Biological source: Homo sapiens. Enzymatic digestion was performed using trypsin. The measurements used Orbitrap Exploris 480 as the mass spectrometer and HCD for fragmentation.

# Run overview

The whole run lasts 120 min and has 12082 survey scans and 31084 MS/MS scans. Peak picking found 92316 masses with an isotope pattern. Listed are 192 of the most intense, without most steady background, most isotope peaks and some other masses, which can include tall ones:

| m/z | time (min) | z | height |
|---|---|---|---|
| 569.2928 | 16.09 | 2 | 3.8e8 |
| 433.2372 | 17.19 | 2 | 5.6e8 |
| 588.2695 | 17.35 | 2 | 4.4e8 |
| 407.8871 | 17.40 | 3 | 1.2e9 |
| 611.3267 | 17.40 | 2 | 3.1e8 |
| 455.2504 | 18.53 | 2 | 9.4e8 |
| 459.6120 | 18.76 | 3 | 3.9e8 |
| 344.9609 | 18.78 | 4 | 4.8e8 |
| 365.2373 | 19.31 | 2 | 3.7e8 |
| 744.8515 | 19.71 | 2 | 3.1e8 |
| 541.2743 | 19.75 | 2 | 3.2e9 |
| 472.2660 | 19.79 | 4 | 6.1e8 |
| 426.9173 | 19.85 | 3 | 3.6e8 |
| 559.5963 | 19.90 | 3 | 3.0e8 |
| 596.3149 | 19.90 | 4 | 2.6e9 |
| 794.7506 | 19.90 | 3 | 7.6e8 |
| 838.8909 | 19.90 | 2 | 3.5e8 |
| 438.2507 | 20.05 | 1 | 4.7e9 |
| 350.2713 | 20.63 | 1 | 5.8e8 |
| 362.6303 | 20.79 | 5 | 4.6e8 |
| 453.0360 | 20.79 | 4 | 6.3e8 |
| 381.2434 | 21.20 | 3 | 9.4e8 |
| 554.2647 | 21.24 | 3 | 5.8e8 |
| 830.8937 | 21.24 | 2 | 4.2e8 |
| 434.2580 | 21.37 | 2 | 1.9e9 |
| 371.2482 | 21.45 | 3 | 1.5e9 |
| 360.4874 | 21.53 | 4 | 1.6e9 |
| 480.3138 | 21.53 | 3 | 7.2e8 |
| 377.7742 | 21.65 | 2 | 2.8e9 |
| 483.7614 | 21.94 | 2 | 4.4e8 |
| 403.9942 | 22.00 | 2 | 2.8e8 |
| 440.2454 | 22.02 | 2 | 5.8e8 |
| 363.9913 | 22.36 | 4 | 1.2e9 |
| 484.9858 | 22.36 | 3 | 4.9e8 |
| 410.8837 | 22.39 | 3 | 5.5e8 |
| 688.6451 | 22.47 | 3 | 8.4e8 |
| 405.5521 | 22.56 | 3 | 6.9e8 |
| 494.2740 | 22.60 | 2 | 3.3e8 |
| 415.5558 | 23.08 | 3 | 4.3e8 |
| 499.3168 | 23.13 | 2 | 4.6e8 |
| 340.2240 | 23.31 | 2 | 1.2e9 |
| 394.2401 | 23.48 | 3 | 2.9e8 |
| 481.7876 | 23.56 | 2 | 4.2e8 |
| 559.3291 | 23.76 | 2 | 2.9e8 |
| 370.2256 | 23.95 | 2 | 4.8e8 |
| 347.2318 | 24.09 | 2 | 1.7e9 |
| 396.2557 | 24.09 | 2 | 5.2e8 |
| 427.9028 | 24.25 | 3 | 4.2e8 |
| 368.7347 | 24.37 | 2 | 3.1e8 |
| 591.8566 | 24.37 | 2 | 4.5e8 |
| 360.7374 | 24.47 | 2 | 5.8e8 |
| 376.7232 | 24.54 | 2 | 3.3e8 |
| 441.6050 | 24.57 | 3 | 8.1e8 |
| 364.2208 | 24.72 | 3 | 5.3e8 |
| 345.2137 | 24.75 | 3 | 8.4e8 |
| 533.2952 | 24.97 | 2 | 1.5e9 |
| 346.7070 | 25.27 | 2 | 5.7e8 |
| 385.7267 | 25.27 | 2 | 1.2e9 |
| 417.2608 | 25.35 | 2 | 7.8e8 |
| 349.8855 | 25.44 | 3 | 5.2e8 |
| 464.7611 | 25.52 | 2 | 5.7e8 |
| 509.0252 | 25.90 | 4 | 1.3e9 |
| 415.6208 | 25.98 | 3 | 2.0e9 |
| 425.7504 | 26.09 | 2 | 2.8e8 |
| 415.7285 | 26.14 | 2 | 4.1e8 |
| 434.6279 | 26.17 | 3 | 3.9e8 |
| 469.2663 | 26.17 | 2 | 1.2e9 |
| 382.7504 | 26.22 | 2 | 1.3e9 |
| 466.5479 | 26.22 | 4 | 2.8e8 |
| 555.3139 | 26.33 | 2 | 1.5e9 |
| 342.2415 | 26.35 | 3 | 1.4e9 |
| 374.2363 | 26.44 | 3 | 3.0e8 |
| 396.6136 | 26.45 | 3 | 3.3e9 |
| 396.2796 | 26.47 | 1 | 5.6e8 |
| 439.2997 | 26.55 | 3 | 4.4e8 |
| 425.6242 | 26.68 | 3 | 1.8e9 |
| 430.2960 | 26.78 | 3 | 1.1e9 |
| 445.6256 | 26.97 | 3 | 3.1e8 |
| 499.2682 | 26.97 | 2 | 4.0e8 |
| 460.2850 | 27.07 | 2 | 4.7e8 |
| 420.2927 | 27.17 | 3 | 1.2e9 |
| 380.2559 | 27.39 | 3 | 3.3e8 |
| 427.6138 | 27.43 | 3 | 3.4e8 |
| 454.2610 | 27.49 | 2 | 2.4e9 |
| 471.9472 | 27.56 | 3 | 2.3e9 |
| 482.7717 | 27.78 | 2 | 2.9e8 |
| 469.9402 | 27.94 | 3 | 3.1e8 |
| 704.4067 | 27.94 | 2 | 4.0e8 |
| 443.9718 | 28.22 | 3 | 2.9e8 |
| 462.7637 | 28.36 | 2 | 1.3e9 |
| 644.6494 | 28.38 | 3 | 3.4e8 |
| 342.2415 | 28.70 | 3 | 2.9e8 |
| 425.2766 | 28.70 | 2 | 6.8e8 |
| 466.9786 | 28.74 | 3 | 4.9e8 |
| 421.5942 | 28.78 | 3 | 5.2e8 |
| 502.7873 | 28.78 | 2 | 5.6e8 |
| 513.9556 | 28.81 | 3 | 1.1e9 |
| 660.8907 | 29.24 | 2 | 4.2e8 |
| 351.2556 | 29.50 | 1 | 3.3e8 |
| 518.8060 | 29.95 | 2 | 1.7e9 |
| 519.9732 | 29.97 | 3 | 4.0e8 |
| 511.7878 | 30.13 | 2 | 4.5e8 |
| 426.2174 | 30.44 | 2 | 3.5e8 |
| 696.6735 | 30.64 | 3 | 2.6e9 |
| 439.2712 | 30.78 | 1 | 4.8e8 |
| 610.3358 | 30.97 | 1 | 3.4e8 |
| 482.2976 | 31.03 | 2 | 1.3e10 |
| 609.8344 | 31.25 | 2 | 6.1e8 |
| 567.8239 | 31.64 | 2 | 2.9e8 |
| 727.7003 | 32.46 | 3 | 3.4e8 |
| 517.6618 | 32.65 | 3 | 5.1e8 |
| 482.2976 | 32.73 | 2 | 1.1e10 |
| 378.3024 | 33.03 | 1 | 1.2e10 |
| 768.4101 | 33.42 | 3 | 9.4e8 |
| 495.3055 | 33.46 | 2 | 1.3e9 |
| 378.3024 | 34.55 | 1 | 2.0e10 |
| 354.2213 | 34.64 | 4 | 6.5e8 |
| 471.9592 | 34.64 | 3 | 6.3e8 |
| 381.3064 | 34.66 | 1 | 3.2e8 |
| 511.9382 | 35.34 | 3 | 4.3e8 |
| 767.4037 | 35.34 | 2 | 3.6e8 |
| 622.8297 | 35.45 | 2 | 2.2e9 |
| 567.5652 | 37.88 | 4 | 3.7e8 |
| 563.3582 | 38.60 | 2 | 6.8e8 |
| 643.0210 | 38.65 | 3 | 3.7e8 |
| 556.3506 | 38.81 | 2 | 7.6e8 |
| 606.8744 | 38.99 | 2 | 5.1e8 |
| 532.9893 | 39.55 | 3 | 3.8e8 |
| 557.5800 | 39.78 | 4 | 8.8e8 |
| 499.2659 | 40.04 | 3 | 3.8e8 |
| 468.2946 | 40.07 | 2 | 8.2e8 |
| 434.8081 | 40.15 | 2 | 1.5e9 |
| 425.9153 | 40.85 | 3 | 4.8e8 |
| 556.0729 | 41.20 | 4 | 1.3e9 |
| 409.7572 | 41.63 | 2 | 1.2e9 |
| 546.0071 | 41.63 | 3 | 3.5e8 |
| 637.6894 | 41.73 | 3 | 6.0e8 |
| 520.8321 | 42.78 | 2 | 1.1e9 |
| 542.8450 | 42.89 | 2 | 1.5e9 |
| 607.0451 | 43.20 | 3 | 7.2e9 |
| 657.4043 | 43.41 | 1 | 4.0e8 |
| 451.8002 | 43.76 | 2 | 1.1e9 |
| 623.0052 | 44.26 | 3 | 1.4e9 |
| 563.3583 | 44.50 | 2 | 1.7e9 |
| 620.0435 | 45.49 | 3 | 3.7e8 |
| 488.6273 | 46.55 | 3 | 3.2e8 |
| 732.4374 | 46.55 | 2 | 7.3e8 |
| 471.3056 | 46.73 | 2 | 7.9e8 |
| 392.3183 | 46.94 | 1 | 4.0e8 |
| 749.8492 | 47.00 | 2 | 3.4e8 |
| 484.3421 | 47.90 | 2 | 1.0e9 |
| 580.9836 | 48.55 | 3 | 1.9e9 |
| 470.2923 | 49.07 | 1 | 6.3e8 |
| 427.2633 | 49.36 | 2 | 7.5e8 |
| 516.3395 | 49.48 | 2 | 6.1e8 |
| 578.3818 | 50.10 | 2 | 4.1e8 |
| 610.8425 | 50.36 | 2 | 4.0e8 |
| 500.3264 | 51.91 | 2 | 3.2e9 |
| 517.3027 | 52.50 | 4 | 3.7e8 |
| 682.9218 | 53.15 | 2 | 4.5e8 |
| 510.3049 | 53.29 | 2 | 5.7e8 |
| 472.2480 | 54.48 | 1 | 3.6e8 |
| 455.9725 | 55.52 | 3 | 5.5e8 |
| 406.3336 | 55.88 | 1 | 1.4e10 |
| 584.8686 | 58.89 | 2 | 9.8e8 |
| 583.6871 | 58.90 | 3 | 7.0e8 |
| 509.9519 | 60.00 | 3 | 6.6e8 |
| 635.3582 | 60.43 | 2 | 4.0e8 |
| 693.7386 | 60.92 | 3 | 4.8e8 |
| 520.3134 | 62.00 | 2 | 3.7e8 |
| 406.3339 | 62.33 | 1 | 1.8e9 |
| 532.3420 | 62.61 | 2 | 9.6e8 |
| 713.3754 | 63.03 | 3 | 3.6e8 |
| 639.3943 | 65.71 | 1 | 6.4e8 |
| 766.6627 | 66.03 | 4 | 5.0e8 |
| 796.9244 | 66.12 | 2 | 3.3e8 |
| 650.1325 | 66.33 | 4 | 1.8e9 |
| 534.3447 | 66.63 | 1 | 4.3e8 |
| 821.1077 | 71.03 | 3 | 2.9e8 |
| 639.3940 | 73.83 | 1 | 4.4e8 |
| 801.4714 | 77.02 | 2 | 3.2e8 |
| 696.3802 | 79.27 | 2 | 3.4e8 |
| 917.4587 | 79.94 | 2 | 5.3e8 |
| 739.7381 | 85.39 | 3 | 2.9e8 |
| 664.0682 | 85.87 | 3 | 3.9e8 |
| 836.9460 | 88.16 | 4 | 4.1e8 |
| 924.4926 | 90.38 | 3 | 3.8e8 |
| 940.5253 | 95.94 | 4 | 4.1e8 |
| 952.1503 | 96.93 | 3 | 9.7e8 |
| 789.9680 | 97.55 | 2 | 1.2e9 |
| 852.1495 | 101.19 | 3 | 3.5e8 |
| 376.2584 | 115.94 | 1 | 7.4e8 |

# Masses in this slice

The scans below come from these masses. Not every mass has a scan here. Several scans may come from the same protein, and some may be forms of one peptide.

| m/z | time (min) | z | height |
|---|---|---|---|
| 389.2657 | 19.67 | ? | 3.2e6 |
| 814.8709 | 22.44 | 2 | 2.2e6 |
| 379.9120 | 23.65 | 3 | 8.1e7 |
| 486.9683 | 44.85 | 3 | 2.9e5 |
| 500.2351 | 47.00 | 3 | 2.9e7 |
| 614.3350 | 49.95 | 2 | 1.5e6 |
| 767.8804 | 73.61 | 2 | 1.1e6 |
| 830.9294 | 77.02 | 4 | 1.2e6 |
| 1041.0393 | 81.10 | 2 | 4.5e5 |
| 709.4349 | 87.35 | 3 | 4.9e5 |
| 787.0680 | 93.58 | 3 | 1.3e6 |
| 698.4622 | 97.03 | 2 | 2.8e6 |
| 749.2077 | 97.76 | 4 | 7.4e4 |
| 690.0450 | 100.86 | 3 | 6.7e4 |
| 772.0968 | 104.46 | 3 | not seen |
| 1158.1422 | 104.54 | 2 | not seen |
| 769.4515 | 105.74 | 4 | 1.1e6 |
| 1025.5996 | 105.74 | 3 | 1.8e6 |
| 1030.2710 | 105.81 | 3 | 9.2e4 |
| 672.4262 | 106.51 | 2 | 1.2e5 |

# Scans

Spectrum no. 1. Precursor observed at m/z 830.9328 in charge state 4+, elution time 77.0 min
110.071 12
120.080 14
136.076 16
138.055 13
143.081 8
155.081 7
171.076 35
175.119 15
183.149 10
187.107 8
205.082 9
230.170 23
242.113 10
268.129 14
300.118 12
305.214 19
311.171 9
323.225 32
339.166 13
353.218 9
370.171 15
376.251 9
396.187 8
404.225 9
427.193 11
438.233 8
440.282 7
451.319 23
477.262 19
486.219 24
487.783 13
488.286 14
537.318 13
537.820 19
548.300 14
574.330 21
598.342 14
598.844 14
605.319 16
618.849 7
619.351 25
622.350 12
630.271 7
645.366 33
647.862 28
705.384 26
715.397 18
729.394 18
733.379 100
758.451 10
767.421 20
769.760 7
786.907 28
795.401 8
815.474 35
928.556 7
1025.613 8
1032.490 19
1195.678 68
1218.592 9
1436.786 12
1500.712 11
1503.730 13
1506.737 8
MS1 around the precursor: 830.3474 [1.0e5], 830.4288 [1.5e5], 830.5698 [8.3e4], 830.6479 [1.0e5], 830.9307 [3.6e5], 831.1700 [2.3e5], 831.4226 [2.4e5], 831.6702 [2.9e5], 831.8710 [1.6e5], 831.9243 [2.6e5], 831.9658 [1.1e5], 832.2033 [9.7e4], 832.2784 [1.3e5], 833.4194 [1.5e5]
Sequence: unassigned

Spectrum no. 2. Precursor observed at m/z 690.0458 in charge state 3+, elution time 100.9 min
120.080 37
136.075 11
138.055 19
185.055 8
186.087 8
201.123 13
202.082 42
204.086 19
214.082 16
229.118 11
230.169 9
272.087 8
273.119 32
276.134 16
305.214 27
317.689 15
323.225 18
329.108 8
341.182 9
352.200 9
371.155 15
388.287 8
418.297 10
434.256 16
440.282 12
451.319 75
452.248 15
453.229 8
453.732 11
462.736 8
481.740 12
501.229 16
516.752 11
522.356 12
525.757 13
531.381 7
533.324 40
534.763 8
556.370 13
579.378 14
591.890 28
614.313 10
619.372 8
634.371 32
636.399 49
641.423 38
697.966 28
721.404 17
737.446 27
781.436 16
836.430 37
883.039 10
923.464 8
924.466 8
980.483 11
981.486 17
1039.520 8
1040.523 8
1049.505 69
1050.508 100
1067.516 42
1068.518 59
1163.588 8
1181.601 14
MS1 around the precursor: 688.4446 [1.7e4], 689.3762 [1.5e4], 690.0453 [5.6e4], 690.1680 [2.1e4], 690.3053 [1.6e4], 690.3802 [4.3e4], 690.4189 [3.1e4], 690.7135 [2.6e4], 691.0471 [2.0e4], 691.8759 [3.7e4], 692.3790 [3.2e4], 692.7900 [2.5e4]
Sequence: SNALDIIFQTDLTGQK(tmtpro) - firm
Identified fragments:
120.080 37 imm. F
136.075 11 ?
138.055 19 ?
185.055 8 b2-NH3
186.087 8 ?
201.123 13 ?
202.082 42 b2
204.086 19 ?
214.082 16 ?
229.118 11 ?
230.169 9 ?
272.087 8 ?
273.119 32 b3
276.134 16 ?
305.214 27 cleaved tag
317.689 15 ?
323.225 18 ?
329.108 8 ?
341.182 9 ?
352.200 9 ?
371.155 15 ?
388.287 8 ?
418.297 10 ?
434.256 16 ?
440.282 12 ?
451.319 75 y1
452.248 15 ?
453.229 8 ?
453.732 11 ?
462.736 8 ?
481.740 12 ?
501.229 16 b5
516.752 11 ?
522.356 12 ?
525.757 13 ?
531.381 7 ?
533.324 40 ?
534.763 8 ?
556.370 13 ?
579.378 14 y2
591.890 28 ?
614.313 10 b6
619.372 8 y3-NH3
634.371 32 ?
636.399 49 y3
641.423 38 ?
697.966 28 ?
721.404 17 ?
737.446 27 y4
781.436 16 ?
836.430 37 ?
883.039 10 ?
923.464 8 ?
924.466 8 ?
980.483 11 ?
981.486 17 ?
1039.520 8 ?
1040.523 8 ?
1049.505 69 ?
1050.508 100 ?
1067.516 42 ?
1068.518 59 ?
1163.588 8 ?
1181.601 14 ?

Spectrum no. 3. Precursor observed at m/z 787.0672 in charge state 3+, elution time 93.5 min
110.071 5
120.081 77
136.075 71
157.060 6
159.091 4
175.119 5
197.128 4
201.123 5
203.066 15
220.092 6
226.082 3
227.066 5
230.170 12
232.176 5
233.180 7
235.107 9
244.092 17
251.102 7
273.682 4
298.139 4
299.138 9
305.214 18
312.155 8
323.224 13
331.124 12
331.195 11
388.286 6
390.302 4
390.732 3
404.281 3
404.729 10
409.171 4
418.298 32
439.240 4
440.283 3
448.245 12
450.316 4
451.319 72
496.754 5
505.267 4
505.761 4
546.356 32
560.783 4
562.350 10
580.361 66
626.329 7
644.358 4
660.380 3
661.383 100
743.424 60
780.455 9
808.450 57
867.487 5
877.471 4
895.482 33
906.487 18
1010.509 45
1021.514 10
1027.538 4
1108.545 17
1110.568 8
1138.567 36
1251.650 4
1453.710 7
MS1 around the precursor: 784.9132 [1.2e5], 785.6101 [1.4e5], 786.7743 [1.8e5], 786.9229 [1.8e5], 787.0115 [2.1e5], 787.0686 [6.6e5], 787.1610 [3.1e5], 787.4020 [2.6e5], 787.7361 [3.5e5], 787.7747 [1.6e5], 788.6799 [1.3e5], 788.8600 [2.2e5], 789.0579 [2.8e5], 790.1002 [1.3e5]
Sequence: (tmtpro)-LQDFSDQLSDYYEK(tmtpro) - firm
Identified fragments:
110.071 5 ?
120.081 77 imm. F
136.075 71 imm. Y
157.060 6 ?
159.091 4 ?
175.119 5 ?
197.128 4 ?
201.123 5 LS internal
203.066 15 SD internal
220.092 6 ?
226.082 3 ?
227.066 5 ?
230.170 12 ?
232.176 5 ?
233.180 7 ?
235.107 9 FS internal
244.092 17 QD internal
251.102 7 ?
273.682 4 ?
298.139 4 ?
299.138 9 ?
305.214 18 cleaved tag
312.155 8 ?
323.224 13 ?
331.124 12 SDQ internal
331.195 11 ?
388.286 6 ?
390.302 4 a1
390.732 3 ?
404.281 3 ?
404.729 10 ?
409.171 4 ?
418.298 32 b1
439.240 4 ?
440.283 3 ?
448.245 12 ?
450.316 4 ?
451.319 72 y1
496.754 5 ?
505.267 4 ?
505.761 4 ?
546.356 32 b2
560.783 4 ?
562.350 10 y2-H2O
580.361 66 y2
626.329 7 ?
644.358 4 b3-NH3
660.380 3 ?
661.383 100 b3
743.424 60 y3
780.455 9 a4
808.450 57 b4
867.487 5 a5
877.471 4 b5-H2O
895.482 33 b5
906.487 18 y4
1010.509 45 b6
1021.514 10 y5
1027.538 4 ?
1108.545 17 y6
1110.568 8 a7
1138.567 36 b7
1251.650 4 b8
1453.710 7 b10

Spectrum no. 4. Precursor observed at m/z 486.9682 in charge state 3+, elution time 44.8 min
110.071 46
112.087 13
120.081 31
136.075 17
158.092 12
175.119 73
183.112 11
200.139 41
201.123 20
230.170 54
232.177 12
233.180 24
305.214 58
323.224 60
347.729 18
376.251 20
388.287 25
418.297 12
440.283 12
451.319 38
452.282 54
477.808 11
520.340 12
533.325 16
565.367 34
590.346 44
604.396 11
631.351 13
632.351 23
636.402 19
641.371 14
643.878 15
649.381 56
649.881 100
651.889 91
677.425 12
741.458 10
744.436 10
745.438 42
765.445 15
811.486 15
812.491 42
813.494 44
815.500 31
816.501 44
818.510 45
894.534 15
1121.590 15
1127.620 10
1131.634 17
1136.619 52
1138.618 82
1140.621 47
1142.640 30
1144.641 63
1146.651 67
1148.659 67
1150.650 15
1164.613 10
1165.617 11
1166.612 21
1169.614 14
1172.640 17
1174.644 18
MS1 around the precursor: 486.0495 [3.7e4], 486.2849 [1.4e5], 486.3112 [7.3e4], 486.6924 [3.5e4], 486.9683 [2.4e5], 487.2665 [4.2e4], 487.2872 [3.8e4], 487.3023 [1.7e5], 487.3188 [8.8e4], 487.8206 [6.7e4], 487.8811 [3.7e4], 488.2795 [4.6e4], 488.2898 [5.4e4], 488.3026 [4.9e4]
Sequence: (tmtpro)-FIAESK(tmtpro)R - good
Identified fragments:
110.071 46 ?
112.087 13 imm. R-NH3
120.081 31 imm. F
136.075 17 ?
158.092 12 y1-NH3
175.119 73 y1
183.112 11 ?
200.139 41 ?
201.123 20 ?
230.170 54 ?
232.177 12 ?
233.180 24 ?
305.214 58 cleaved tag
323.224 60 ?
347.729 18 y3++
376.251 20 ?
388.287 25 ?
418.297 12 ?
440.283 12 ?
451.319 38 ?
452.282 54 b1
477.808 11 ?
520.340 12 ?
533.325 16 ?
565.367 34 b2
590.346 44 ?
604.396 11 ?
631.351 13 ?
632.351 23 ?
636.402 19 b3
641.371 14 ?
643.878 15 ?
649.381 56 ?
649.881 100 ?
651.889 91 ?
677.425 12 y3-NH3
741.458 10 ?
744.436 10 ?
745.438 42 ?
765.445 15 b4
811.486 15 ?
812.491 42 ?
813.494 44 ?
815.500 31 ?
816.501 44 ?
818.510 45 ?
894.534 15 y5
1121.590 15 ?
1127.620 10 ?
1131.634 17 ?
1136.619 52 ?
1138.618 82 ?
1140.621 47 ?
1142.640 30 ?
1144.641 63 ?
1146.651 67 ?
1148.659 67 ?
1150.650 15 ?
1164.613 10 ?
1165.617 11 ?
1166.612 21 ?
1169.614 14 ?
1172.640 17 ?
1174.644 18 ?

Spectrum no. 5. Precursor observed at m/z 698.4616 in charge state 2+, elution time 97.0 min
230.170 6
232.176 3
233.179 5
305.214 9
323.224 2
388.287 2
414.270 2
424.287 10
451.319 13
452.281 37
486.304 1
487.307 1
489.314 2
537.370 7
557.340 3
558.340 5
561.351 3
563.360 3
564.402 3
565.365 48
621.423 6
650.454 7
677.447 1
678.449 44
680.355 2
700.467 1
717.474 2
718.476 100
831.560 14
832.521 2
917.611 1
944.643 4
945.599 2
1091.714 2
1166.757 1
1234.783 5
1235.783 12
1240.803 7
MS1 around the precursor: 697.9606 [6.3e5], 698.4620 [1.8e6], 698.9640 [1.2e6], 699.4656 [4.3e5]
Sequence: (tmtpro)-FIIPGLK(tmtpro) - firm
Identified fragments:
230.170 6 ?
232.176 3 ?
233.179 5 ?
305.214 9 cleaved tag
323.224 2 ?
388.287 2 ?
414.270 2 ?
424.287 10 a1
451.319 13 y1
452.281 37 b1
486.304 1 ?
487.307 1 ?
489.314 2 ?
537.370 7 a2
557.340 3 ?
558.340 5 ?
561.351 3 ?
563.360 3 ?
564.402 3 y2
565.365 48 b2
621.423 6 y3
650.454 7 a3
677.447 1 ?
678.449 44 b3
680.355 2 ?
700.467 1 y4-H2O
717.474 2 ?
718.476 100 y4
831.560 14 y5
832.521 2 b5
917.611 1 a6
944.643 4 y6
945.599 2 b6
1091.714 2 ?
1166.757 1 ?
1234.783 5 ?
1235.783 12 ?
1240.803 7 ?

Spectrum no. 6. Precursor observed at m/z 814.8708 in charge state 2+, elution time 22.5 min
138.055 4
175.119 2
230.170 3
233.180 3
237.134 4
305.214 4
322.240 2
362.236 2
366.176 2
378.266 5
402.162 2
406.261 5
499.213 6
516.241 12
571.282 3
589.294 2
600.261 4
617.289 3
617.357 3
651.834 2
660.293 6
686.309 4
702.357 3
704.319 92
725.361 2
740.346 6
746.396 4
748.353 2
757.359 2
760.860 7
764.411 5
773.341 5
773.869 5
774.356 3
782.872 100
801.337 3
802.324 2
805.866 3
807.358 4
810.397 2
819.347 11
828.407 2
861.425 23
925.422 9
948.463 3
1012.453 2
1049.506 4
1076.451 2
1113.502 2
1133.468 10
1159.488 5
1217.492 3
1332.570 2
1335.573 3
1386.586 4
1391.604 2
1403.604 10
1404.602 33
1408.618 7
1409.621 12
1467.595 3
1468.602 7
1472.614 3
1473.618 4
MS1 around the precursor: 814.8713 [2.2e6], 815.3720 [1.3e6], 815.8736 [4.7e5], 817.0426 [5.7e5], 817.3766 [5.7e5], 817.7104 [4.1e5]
Sequence: (tmtpro)-TM(ox)QEN(deam)STPRED - firm
Identified fragments:
138.055 4 ?
175.119 2 ?
230.170 3 ?
233.180 3 ?
237.134 4 ?
305.214 4 cleaved tag
322.240 2 ?
362.236 2 ?
366.176 2 ?
378.266 5 a1
402.162 2 y3-NH3
406.261 5 b1
499.213 6 y4-NH3
516.241 12 y4
571.282 3 ?
589.294 2 ?
600.261 4 y5-NH3
617.289 3 y5
617.357 3 b3-CH4SO
651.834 2 ?
660.293 6 ?
686.309 4 y6-H2O
702.357 3 ?
704.319 92 y6
725.361 2 ?
740.346 6 ?
746.396 4 b4-CH4SO
748.353 2 b10++
757.359 2 ?
760.860 7 ?
764.411 5 ?
773.341 5 ?
773.869 5 ?
774.356 3 ?
782.872 100 parent-CH4SO++
801.337 3 y7-H2O
802.324 2 y7-NH3
805.866 3 parent-H2O++
807.358 4 ?
810.397 2 b4
819.347 11 y7
828.407 2 ?
861.425 23 b5-CH4SO
925.422 9 b5
948.463 3 b6-CH4SO
1012.453 2 b6
1049.506 4 b7-CH4SO
1076.451 2 y9
1113.502 2 b7
1133.468 10 ?
1159.488 5 y10-CH4SO
1217.492 3 ?
1332.570 2 ?
1335.573 3 ?
1386.586 4 ?
1391.604 2 ?
1403.604 10 ?
1404.602 33 ?
1408.618 7 ?
1409.621 12 ?
1467.595 3 ?
1468.602 7 ?
1472.614 3 ?
1473.618 4 ?

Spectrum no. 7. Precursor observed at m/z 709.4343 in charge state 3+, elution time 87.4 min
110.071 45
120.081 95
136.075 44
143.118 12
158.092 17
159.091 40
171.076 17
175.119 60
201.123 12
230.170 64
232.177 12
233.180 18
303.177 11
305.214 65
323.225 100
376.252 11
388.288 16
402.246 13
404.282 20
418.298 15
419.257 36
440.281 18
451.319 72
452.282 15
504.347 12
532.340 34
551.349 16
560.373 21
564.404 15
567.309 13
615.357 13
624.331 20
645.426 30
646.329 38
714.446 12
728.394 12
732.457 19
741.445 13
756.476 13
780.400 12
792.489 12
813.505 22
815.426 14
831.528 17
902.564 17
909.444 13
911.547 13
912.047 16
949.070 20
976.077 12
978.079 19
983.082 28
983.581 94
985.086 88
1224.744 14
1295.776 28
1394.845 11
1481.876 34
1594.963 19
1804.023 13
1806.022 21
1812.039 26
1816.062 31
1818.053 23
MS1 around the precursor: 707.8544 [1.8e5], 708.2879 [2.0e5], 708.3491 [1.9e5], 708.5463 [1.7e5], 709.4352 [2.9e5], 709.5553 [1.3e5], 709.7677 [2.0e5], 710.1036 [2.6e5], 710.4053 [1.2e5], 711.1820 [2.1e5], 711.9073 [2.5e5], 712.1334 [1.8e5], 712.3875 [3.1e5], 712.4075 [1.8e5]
Sequence: (tmtpro)-NLLSVAYK(tmtpro)NVIGAR - firm
Identified fragments:
110.071 45 ?
120.081 95 ?
136.075 44 imm. Y
143.118 12 ?
158.092 17 y1-NH3
159.091 40 ?
171.076 17 ?
175.119 60 y1
201.123 12 ?
230.170 64 ?
232.177 12 ?
233.180 18 ?
303.177 11 y3
305.214 65 cleaved tag
323.225 100 ?
376.252 11 ?
388.288 16 ?
402.246 13 ?
404.282 20 ?
418.298 15 ?
419.257 36 b1
440.281 18 ?
451.319 72 ?
452.282 15 ?
504.347 12 a2
532.340 34 b2
551.349 16 ?
560.373 21 ?
564.404 15 ?
567.309 13 ?
615.357 13 ?
624.331 20 ?
645.426 30 b3
646.329 38 ?
714.446 12 b4-H2O
728.394 12 ?
732.457 19 b4
741.445 13 y11++
756.476 13 ?
780.400 12 ?
792.489 12 ?
813.505 22 ?
815.426 14 ?
831.528 17 b5
902.564 17 b6
909.444 13 ?
911.547 13 ?
912.047 16 ?
949.070 20 ?
976.077 12 ?
978.079 19 ?
983.082 28 ?
983.581 94 ?
985.086 88 ?
1224.744 14 y8
1295.776 28 y9
1394.845 11 y10
1481.876 34 y11
1594.963 19 y12
1804.023 13 ?
1806.022 21 ?
1812.039 26 ?
1816.062 31 ?
1818.053 23 ?

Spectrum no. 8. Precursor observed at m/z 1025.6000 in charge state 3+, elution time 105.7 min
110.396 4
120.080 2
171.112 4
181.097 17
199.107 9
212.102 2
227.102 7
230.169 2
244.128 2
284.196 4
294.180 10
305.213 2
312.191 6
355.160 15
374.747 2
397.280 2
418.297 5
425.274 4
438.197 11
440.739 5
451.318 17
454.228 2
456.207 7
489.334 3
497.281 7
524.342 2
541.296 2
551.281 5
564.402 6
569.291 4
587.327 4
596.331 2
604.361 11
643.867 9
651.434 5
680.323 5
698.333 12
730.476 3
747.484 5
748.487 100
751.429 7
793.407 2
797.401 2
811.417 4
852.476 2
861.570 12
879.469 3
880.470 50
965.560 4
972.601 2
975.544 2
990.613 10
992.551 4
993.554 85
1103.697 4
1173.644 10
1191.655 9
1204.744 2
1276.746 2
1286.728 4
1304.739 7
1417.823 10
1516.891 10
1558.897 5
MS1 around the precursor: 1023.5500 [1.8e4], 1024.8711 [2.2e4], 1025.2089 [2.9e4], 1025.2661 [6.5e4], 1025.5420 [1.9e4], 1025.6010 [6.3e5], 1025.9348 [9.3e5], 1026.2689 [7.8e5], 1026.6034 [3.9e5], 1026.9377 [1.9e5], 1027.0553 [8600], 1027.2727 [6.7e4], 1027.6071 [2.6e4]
Sequence: (tmtpro)-IADFELPTIIVPEQTIEIPSIK(tmtpro) - firm
Identified fragments:
110.396 4 ?
120.080 2 imm. F
171.112 4 PT-CO internal
181.097 17 PT-H2O internal
199.107 9 PT internal
212.102 2 ?
227.102 7 PE internal
230.169 2 ?
244.128 2 ?
284.196 4 ?
294.180 10 LPT-H2O internal
305.213 2 cleaved tag
312.191 6 LPT internal
355.160 15 PEQ internal
374.747 2 y4++
397.280 2 ?
418.297 5 b1
425.274 4 LPTI internal
438.197 11 ?
440.739 5 ?
451.318 17 y1
454.228 2 VPEQ internal
456.207 7 PEQT internal
489.334 3 b2
497.281 7 ?
524.342 2 PTIIV internal
541.296 2 ?
551.281 5 ?
564.402 6 y2
569.291 4 PEQTI internal
587.327 4 ?
596.331 2 ?
604.361 11 b3
643.867 9 ?
651.434 5 y3
680.323 5 ?
698.333 12 PEQTIE internal
730.476 3 y4-H2O
747.484 5 ?
748.487 100 y4
751.429 7 b4
793.407 2 ?
797.401 2 ?
811.417 4 ?
852.476 2 a5
861.570 12 y5
879.469 3 ?
880.470 50 b5
965.560 4 a6
972.601 2 y6-H2O
975.544 2 b6-H2O
990.613 10 y6
992.551 4 ?
993.554 85 b6
1103.697 4 y7
1173.644 10 b8-H2O
1191.655 9 b8
1204.744 2 y8
1276.746 2 a9
1286.728 4 b9-H2O
1304.739 7 b9
1417.823 10 b10
1516.891 10 b11
1558.897 5 y11

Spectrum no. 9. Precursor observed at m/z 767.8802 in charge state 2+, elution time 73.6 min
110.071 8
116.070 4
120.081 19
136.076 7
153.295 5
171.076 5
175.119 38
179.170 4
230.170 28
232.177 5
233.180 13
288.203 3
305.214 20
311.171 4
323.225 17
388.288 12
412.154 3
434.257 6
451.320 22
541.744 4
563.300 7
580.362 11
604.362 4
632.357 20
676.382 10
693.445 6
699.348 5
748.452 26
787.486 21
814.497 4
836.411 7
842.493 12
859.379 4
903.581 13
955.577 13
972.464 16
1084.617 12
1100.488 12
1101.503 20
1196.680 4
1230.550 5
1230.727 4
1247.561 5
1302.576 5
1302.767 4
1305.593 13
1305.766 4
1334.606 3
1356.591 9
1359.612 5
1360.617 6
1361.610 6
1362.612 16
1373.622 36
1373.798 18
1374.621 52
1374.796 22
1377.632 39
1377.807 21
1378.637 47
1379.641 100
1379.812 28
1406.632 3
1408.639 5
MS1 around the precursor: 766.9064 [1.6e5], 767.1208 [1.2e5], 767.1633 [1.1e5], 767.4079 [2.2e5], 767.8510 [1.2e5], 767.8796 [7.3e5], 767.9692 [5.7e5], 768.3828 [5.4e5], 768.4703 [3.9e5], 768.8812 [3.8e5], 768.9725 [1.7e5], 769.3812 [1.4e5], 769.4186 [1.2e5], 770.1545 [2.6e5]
Sequence: (tmtpro)-EELC(cam)TM(diox)FIR - good
Identified fragments:
110.071 8 ?
116.070 4 ?
120.081 19 imm. F
136.076 7 ?
153.295 5 ?
171.076 5 ?
175.119 38 y1
179.170 4 ?
230.170 28 ?
232.177 5 ?
233.180 13 ?
288.203 3 y2
305.214 20 cleaved tag
311.171 4 ?
323.225 17 ?
388.288 12 ?
412.154 3 ?
434.257 6 b1
451.320 22 ?
541.744 4 ?
563.300 7 b2
580.362 11 ?
604.362 4 ?
632.357 20 ?
676.382 10 b3
693.445 6 ?
699.348 5 y5
748.452 26 ?
787.486 21 ?
814.497 4 ?
836.411 7 b4
842.493 12 ?
859.379 4 y6
903.581 13 ?
955.577 13 ?
972.464 16 y7
1084.617 12 ?
1100.488 12 b6
1101.503 20 y8
1196.680 4 ?
1230.550 5 ?
1230.727 4 ?
1247.561 5 b7
1302.576 5 ?
1302.767 4 ?
1305.593 13 ?
1305.766 4 ?
1334.606 3 ?
1356.591 9 ?
1359.612 5 ?
1360.617 6 ?
1361.610 6 ?
1362.612 16 ?
1373.622 36 ?
1373.798 18 ?
1374.621 52 ?
1374.796 22 ?
1377.632 39 ?
1377.807 21 ?
1378.637 47 ?
1379.641 100 ?
1379.812 28 ?
1406.632 3 ?
1408.639 5 ?

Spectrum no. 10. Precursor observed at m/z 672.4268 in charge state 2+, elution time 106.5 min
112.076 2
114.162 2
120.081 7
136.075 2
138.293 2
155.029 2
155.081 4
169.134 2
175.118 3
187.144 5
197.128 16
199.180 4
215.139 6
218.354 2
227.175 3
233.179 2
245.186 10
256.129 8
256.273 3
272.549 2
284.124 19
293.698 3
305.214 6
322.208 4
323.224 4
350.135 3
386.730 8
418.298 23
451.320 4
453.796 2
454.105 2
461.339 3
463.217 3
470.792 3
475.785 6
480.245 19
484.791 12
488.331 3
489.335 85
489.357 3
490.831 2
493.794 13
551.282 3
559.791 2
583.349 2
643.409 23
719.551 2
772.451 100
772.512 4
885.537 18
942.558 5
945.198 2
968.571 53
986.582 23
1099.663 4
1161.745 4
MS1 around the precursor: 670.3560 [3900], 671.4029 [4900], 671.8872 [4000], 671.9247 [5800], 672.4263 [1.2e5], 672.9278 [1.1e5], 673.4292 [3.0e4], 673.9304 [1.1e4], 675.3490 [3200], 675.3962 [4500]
Sequence: (tmtpro)-LAPGELTIIL - firm
Identified fragments:
112.076 2 ?
114.162 2 ?
120.081 7 ?
136.075 2 ?
138.293 2 ?
155.029 2 ?
155.081 4 PG internal
169.134 2 ?
175.118 3 ?
187.144 5 LT-CO internal
197.128 16 LT-H2O internal
199.180 4 ?
215.139 6 LT internal
218.354 2 ?
227.175 3 y2-H2O
233.179 2 ?
245.186 10 y2
256.129 8 ?
256.273 3 ?
272.549 2 ?
284.124 19 PGE internal
293.698 3 ?
305.214 6 cleaved tag
322.208 4 ?
323.224 4 ?
350.135 3 ?
386.730 8 ?
418.298 23 b1
451.320 4 ?
453.796 2 ?
454.105 2 ?
461.339 3 a2
463.217 3 ?
470.792 3 ?
475.785 6 ?
480.245 19 ?
484.791 12 ?
488.331 3 ?
489.335 85 b2
489.357 3 ?
490.831 2 ?
493.794 13 ?
551.282 3 ?
559.791 2 ?
583.349 2 ?
643.409 23 b4
719.551 2 ?
772.451 100 b5
772.512 4 ?
885.537 18 b6
942.558 5 ?
945.198 2 ?
968.571 53 b7-H2O
986.582 23 b7
1099.663 4 b8
1161.745 4 ?

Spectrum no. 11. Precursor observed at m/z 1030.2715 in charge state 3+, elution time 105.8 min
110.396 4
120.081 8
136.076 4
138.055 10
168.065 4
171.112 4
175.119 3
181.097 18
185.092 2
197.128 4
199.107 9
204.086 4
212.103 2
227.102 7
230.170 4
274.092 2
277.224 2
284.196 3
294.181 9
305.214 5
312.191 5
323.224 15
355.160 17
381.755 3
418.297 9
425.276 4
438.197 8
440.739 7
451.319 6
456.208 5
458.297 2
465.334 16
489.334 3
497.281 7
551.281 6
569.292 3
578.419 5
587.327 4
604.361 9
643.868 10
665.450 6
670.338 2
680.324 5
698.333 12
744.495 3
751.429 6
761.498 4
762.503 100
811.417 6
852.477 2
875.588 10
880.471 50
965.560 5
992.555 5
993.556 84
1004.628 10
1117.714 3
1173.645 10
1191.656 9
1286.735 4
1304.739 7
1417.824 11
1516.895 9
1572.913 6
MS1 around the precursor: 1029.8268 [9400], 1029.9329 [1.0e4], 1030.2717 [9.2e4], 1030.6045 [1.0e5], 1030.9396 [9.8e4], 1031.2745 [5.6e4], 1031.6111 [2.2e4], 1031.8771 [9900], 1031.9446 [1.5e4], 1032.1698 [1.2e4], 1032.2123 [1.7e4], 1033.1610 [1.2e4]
Sequence: unknown

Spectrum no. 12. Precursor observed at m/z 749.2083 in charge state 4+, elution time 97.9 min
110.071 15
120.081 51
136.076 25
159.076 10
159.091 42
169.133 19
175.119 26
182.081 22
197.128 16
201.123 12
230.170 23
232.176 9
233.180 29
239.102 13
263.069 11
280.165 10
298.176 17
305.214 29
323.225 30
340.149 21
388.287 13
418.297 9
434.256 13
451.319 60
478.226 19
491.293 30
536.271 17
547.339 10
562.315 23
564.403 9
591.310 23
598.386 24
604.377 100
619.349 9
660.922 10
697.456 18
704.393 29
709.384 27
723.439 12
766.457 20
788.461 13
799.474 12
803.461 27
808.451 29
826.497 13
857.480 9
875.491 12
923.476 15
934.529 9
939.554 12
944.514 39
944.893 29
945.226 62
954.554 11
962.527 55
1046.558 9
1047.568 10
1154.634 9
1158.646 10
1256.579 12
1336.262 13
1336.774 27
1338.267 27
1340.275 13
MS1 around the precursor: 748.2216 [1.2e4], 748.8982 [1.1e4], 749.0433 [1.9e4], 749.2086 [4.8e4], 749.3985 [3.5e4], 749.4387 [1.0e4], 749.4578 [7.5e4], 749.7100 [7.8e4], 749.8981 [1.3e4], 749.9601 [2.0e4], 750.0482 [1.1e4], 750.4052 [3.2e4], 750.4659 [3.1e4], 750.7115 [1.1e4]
Sequence: (tmtpro)-ELLK(tmtpro)DLSK(tmtpro)EAQEVFK(tmtpro) - firm
Identified fragments:
110.071 15 ?
120.081 51 imm. F
136.076 25 ?
159.076 10 ?
159.091 42 ?
169.133 19 ?
175.119 26 ?
182.081 22 ?
197.128 16 ?
201.123 12 ?
230.170 23 ?
232.176 9 ?
233.180 29 ?
239.102 13 ?
263.069 11 ?
280.165 10 ?
298.176 17 ?
305.214 29 cleaved tag
323.225 30 ?
340.149 21 ?
388.287 13 ?
418.297 9 ?
434.256 13 b1
451.319 60 y1
478.226 19 ?
491.293 30 ?
536.271 17 ?
547.339 10 b2
562.315 23 ?
564.403 9 ?
591.310 23 ?
598.386 24 y2
604.377 100 b5++
619.349 9 ?
660.922 10 b6++
697.456 18 y3
704.393 29 ?
709.384 27 ?
723.439 12 b11+++
766.457 20 b12+++
788.461 13 ?
799.474 12 b13+++
803.461 27 ?
808.451 29 ?
826.497 13 y4
857.480 9 ?
875.491 12 ?
923.476 15 ?
934.529 9 ?
939.554 12 ?
944.514 39 ?
944.893 29 ?
945.226 62 ?
954.554 11 y5
962.527 55 ?
1046.558 9 ?
1047.568 10 ?
1154.634 9 y7
1158.646 10 ?
1256.579 12 ?
1336.262 13 ?
1336.774 27 ?
1338.267 27 ?
1340.275 13 ?
Further peaks fit a co-eluting peptide: (tmtpro)-QEFVDM(ox)EGWVLLSTDR, 3+, precursor 749.04. Ions: y1 175.119, y4 478.226, b2 562.315, y5 591.310, y6 704.393, b3 709.384, y7 803.461, b4 808.451, b5 923.476, y9 1046.558, b8 1256.579

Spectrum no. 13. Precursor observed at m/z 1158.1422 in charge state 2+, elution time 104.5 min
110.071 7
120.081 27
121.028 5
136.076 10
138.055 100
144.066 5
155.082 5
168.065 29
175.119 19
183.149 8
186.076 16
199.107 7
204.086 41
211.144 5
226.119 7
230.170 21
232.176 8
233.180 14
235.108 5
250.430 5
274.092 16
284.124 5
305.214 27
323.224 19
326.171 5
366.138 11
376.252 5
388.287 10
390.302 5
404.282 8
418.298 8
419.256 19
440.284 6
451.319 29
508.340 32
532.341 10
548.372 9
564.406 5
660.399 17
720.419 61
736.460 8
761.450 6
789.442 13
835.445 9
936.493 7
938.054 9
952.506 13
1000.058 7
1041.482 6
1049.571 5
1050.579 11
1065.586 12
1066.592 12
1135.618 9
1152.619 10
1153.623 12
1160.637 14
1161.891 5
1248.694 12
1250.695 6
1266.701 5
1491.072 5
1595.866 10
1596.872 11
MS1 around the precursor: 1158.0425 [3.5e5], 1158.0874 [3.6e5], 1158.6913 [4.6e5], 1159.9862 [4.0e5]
Sequence: (tmtpro)-NIQEYLSILTDPDGK(tmtpro) with an M+1 precursor - firm
Identified fragments:
110.071 7 ?
120.081 27 ?
121.028 5 ?
136.076 10 imm. Y
138.055 100 ?
144.066 5 ?
155.082 5 ?
168.065 29 ?
175.119 19 ?
183.149 8 ?
186.076 16 ?
199.107 7 ?
204.086 41 ?
211.144 5 ?
226.119 7 ?
230.170 21 ?
232.176 8 ?
233.180 14 ?
235.108 5 ?
250.430 5 ?
274.092 16 ?
284.124 5 ?
305.214 27 cleaved tag
323.224 19 ?
326.171 5 ?
366.138 11 ?
376.252 5 ?
388.287 10 ?
390.302 5 ?
404.282 8 ?
418.298 8 ?
419.256 19 b1
440.284 6 ?
451.319 29 y1
508.340 32 y2
532.341 10 b2
548.372 9 ?
564.406 5 ?
660.399 17 b3
720.419 61 y4
736.460 8 ?
761.450 6 a4
789.442 13 b4
835.445 9 y5
936.493 7 y6
938.054 9 ?
952.506 13 b5
1000.058 7 ?
1041.482 6 ?
1049.571 5 y7
1050.579 11 y7 M+1
1065.586 12 b6
1066.592 12 b6 M+1
1135.618 9 ?
1152.619 10 b7
1153.623 12 b7 M+1
1160.637 14 ?
1161.891 5 ?
1248.694 12 ?
1250.695 6 ?
1266.701 5 ?
1491.072 5 ?
1595.866 10 ?
1596.872 11 ?

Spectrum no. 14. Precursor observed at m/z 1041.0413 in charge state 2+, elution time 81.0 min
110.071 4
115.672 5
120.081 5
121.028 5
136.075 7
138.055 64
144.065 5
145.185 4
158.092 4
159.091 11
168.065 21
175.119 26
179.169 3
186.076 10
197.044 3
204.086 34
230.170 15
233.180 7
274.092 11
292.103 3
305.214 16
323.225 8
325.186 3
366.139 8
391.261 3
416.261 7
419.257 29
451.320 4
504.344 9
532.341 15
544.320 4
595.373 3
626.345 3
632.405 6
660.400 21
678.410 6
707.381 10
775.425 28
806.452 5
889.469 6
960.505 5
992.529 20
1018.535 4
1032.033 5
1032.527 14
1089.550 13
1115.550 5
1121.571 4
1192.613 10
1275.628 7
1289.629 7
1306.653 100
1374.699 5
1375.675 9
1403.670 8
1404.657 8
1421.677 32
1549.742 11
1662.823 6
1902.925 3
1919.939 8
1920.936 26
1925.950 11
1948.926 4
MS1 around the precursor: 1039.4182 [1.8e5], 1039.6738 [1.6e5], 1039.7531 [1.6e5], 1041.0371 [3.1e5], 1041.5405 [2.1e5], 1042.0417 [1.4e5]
Sequence: (tmtpro)-NLQN(deam)NAEWVYQGAIR - firm
Identified fragments:
110.071 4 ?
115.672 5 ?
120.081 5 ?
121.028 5 ?
136.075 7 imm. Y
138.055 64 ?
144.065 5 ?
145.185 4 ?
158.092 4 y1-NH3
159.091 11 imm. W
168.065 21 ?
175.119 26 y1
179.169 3 ?
186.076 10 ?
197.044 3 ?
204.086 34 ?
230.170 15 ?
233.180 7 ?
274.092 11 ?
292.103 3 ?
305.214 16 cleaved tag
323.225 8 ?
325.186 3 ?
366.139 8 ?
391.261 3 a1
416.261 7 y4
419.257 29 b1
451.320 4 ?
504.344 9 a2
532.341 15 b2
544.320 4 y5
595.373 3 ?
626.345 3 ?
632.405 6 a3
660.400 21 b3
678.410 6 ?
707.381 10 y6
775.425 28 b4
806.452 5 y7
889.469 6 b5
960.505 5 b6
992.529 20 y8
1018.535 4 ?
1032.033 5 parent-H2O++
1032.527 14 parent-NH3++
1089.550 13 b7
1115.550 5 ?
1121.571 4 y9
1192.613 10 y10
1275.628 7 b8
1289.629 7 y11-NH3
1306.653 100 y11
1374.699 5 b9
1375.675 9 ?
1403.670 8 y12-H2O
1404.657 8 y12-NH3
1421.677 32 y12
1549.742 11 y13
1662.823 6 y14
1902.925 3 ?
1919.939 8 ?
1920.936 26 ?
1925.950 11 ?
1948.926 4 ?

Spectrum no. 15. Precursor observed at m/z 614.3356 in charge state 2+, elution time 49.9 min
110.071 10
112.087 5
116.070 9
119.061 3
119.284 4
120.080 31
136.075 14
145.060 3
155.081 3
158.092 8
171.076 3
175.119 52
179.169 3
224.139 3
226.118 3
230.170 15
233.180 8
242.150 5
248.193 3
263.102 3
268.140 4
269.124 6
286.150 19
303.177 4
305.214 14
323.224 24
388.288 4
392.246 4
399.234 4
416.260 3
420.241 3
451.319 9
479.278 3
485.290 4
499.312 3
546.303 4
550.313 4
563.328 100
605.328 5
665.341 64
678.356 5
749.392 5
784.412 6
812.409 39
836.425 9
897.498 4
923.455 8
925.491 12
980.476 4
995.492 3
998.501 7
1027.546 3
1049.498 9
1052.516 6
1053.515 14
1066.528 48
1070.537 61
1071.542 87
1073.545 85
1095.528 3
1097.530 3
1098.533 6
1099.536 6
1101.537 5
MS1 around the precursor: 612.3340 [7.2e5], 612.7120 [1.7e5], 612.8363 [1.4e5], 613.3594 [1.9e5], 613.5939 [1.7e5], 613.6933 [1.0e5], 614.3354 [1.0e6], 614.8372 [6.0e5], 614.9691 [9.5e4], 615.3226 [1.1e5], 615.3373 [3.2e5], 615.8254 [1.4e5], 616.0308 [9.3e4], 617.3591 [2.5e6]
Sequence: (tmtpro)-SSADFLQR - firm
Identified fragments:
110.071 10 ?
112.087 5 imm. R-NH3
116.070 9 ?
119.061 3 ?
119.284 4 ?
120.080 31 imm. F
136.075 14 ?
145.060 3 ?
155.081 3 ?
158.092 8 y1-NH3
171.076 3 ?
175.119 52 y1
179.169 3 ?
224.139 3 ?
226.118 3 ?
230.170 15 ?
233.180 8 ?
242.150 5 LQ internal
248.193 3 ?
263.102 3 DF internal
268.140 4 ?
269.124 6 ?
286.150 19 y2-NH3
303.177 4 y2
305.214 14 cleaved tag
323.224 24 ?
388.288 4 ?
392.246 4 b1
399.234 4 y3-NH3
416.260 3 y3
420.241 3 ?
451.319 9 ?
479.278 3 b2
485.290 4 ?
499.312 3 ?
546.303 4 y4-NH3
550.313 4 b3
563.328 100 y4
605.328 5 parent-H2O++
665.341 64 b4
678.356 5 y5
749.392 5 y6
784.412 6 a5
812.409 39 b5
836.425 9 y7
897.498 4 a6
923.455 8 ?
925.491 12 b6
980.476 4 ?
995.492 3 ?
998.501 7 ?
1027.546 3 ?
1049.498 9 ?
1052.516 6 ?
1053.515 14 ?
1066.528 48 ?
1070.537 61 ?
1071.542 87 ?
1073.545 85 ?
1095.528 3 ?
1097.530 3 ?
1098.533 6 ?
1099.536 6 ?
1101.537 5 ?

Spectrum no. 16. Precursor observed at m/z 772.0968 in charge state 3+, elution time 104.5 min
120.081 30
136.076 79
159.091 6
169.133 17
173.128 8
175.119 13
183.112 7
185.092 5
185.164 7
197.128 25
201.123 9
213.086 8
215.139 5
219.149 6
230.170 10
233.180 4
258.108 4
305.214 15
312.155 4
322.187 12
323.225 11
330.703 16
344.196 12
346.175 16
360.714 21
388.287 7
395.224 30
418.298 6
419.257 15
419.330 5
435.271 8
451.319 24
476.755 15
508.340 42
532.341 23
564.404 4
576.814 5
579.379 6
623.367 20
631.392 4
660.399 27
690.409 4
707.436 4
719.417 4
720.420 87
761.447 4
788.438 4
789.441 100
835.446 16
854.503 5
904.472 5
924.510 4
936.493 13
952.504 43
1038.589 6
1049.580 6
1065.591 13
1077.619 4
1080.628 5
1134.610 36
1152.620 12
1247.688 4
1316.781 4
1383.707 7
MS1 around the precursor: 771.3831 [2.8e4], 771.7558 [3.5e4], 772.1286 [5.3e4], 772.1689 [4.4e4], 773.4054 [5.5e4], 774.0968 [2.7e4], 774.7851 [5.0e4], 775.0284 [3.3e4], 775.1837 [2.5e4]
Sequence: (tmtpro)-NIQEYLSILTDPDGK(tmtpro) - firm
Identified fragments:
120.081 30 ?
136.076 79 imm. Y
159.091 6 ?
169.133 17 ?
173.128 8 LS-CO internal
175.119 13 ?
183.112 7 LS-H2O internal
185.092 5 DP-CO internal
185.164 7 ?
197.128 25 LT-H2O internal
201.123 9 LS internal
213.086 8 DP internal
215.139 5 LT internal
219.149 6 ?
230.170 10 ?
233.180 4 ?
258.108 4 QE internal
305.214 15 cleaved tag
312.155 4 ?
322.187 12 ?
323.225 11 ?
330.703 16 ?
344.196 12 ?
346.175 16 ?
360.714 21 y4++
388.287 7 ?
395.224 30 ?
418.298 6 ?
419.257 15 b1
419.330 5 ?
435.271 8 ?
451.319 24 y1
476.755 15 ?
508.340 42 y2
532.341 23 b2
564.404 4 ?
576.814 5 ?
579.379 6 ?
623.367 20 y3
631.392 4 ?
660.399 27 b3
690.409 4 ?
707.436 4 ?
719.417 4 ?
720.420 87 y4
761.447 4 a4
788.438 4 ?
789.441 100 b4
835.446 16 y5
854.503 5 ?
904.472 5 ?
924.510 4 a5
936.493 13 y6
952.504 43 b5
1038.589 6 ?
1049.580 6 y7
1065.591 13 b6
1077.619 4 ?
1080.628 5 ?
1134.610 36 b7-H2O
1152.620 12 b7
1247.688 4 b8-H2O
1316.781 4 ?
1383.707 7 ?

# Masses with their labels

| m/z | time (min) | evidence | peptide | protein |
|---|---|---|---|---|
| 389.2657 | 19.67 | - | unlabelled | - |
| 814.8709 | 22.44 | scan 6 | (tmtpro)-TM(ox)QEN(deam)STPRED | C1S |
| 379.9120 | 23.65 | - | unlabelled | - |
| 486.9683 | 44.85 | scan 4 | (tmtpro)-FIAESK(tmtpro)R | APOB |
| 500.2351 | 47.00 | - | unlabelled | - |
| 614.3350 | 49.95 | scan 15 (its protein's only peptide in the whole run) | (tmtpro)-SSADFLQR | NOTCH3 (rests on one peptide) |
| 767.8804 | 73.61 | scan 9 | (tmtpro)-EELC(cam)TM(diox)FIR | APOB |
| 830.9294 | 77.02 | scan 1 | unlabelled | - |
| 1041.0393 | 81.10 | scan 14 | (tmtpro)-NLQN(deam)NAEWVYQGAIR | APOB |
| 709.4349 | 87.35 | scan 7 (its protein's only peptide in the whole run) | (tmtpro)-NLLSVAYK(tmtpro)NVIGAR | YWHAE (rests on one peptide) |
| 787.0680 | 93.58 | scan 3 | (tmtpro)-LQDFSDQLSDYYEK(tmtpro) | APOB |
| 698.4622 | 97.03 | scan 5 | (tmtpro)-FIIPGLK(tmtpro) | APOB |
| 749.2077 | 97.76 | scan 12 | (tmtpro)-ELLK(tmtpro)DLSK(tmtpro)EAQEVFK(tmtpro) | APOB |
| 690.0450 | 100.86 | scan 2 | SNALDIIFQTDLTGQK(tmtpro) | C1S |
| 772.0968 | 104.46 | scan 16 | (tmtpro)-NIQEYLSILTDPDGK(tmtpro) | APOB |
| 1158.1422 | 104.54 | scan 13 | (tmtpro)-NIQEYLSILTDPDGK(tmtpro) with an M+1 precursor | APOB |
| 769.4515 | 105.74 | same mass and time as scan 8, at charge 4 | (tmtpro)-IADFELPTIIVPEQTIEIPSIK(tmtpro) | APOB |
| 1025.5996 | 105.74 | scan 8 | (tmtpro)-IADFELPTIIVPEQTIEIPSIK(tmtpro) | APOB |
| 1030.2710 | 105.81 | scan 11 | unlabelled | - |
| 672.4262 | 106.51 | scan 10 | (tmtpro)-LAPGELTIIL | APOB |

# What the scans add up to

- Scans 2 and 6: 2 peptides of Complement C1s subcomponent (C1S, P09871). These scans cover residues 265-280 and 678-688 of its 688 residues.
- Scans 3, 4, 5, 8, 9, 10, 12, 13, 14 and 16: 9 peptides of Apolipoprotein B-100 (APOB, P04114). These scans cover residues 3730-3736, 3847-3868, 4107-4121, 4214-4222, 4271-4285, 4447-4461, 4499-4519 and 4554-4563 of its 4563 residues.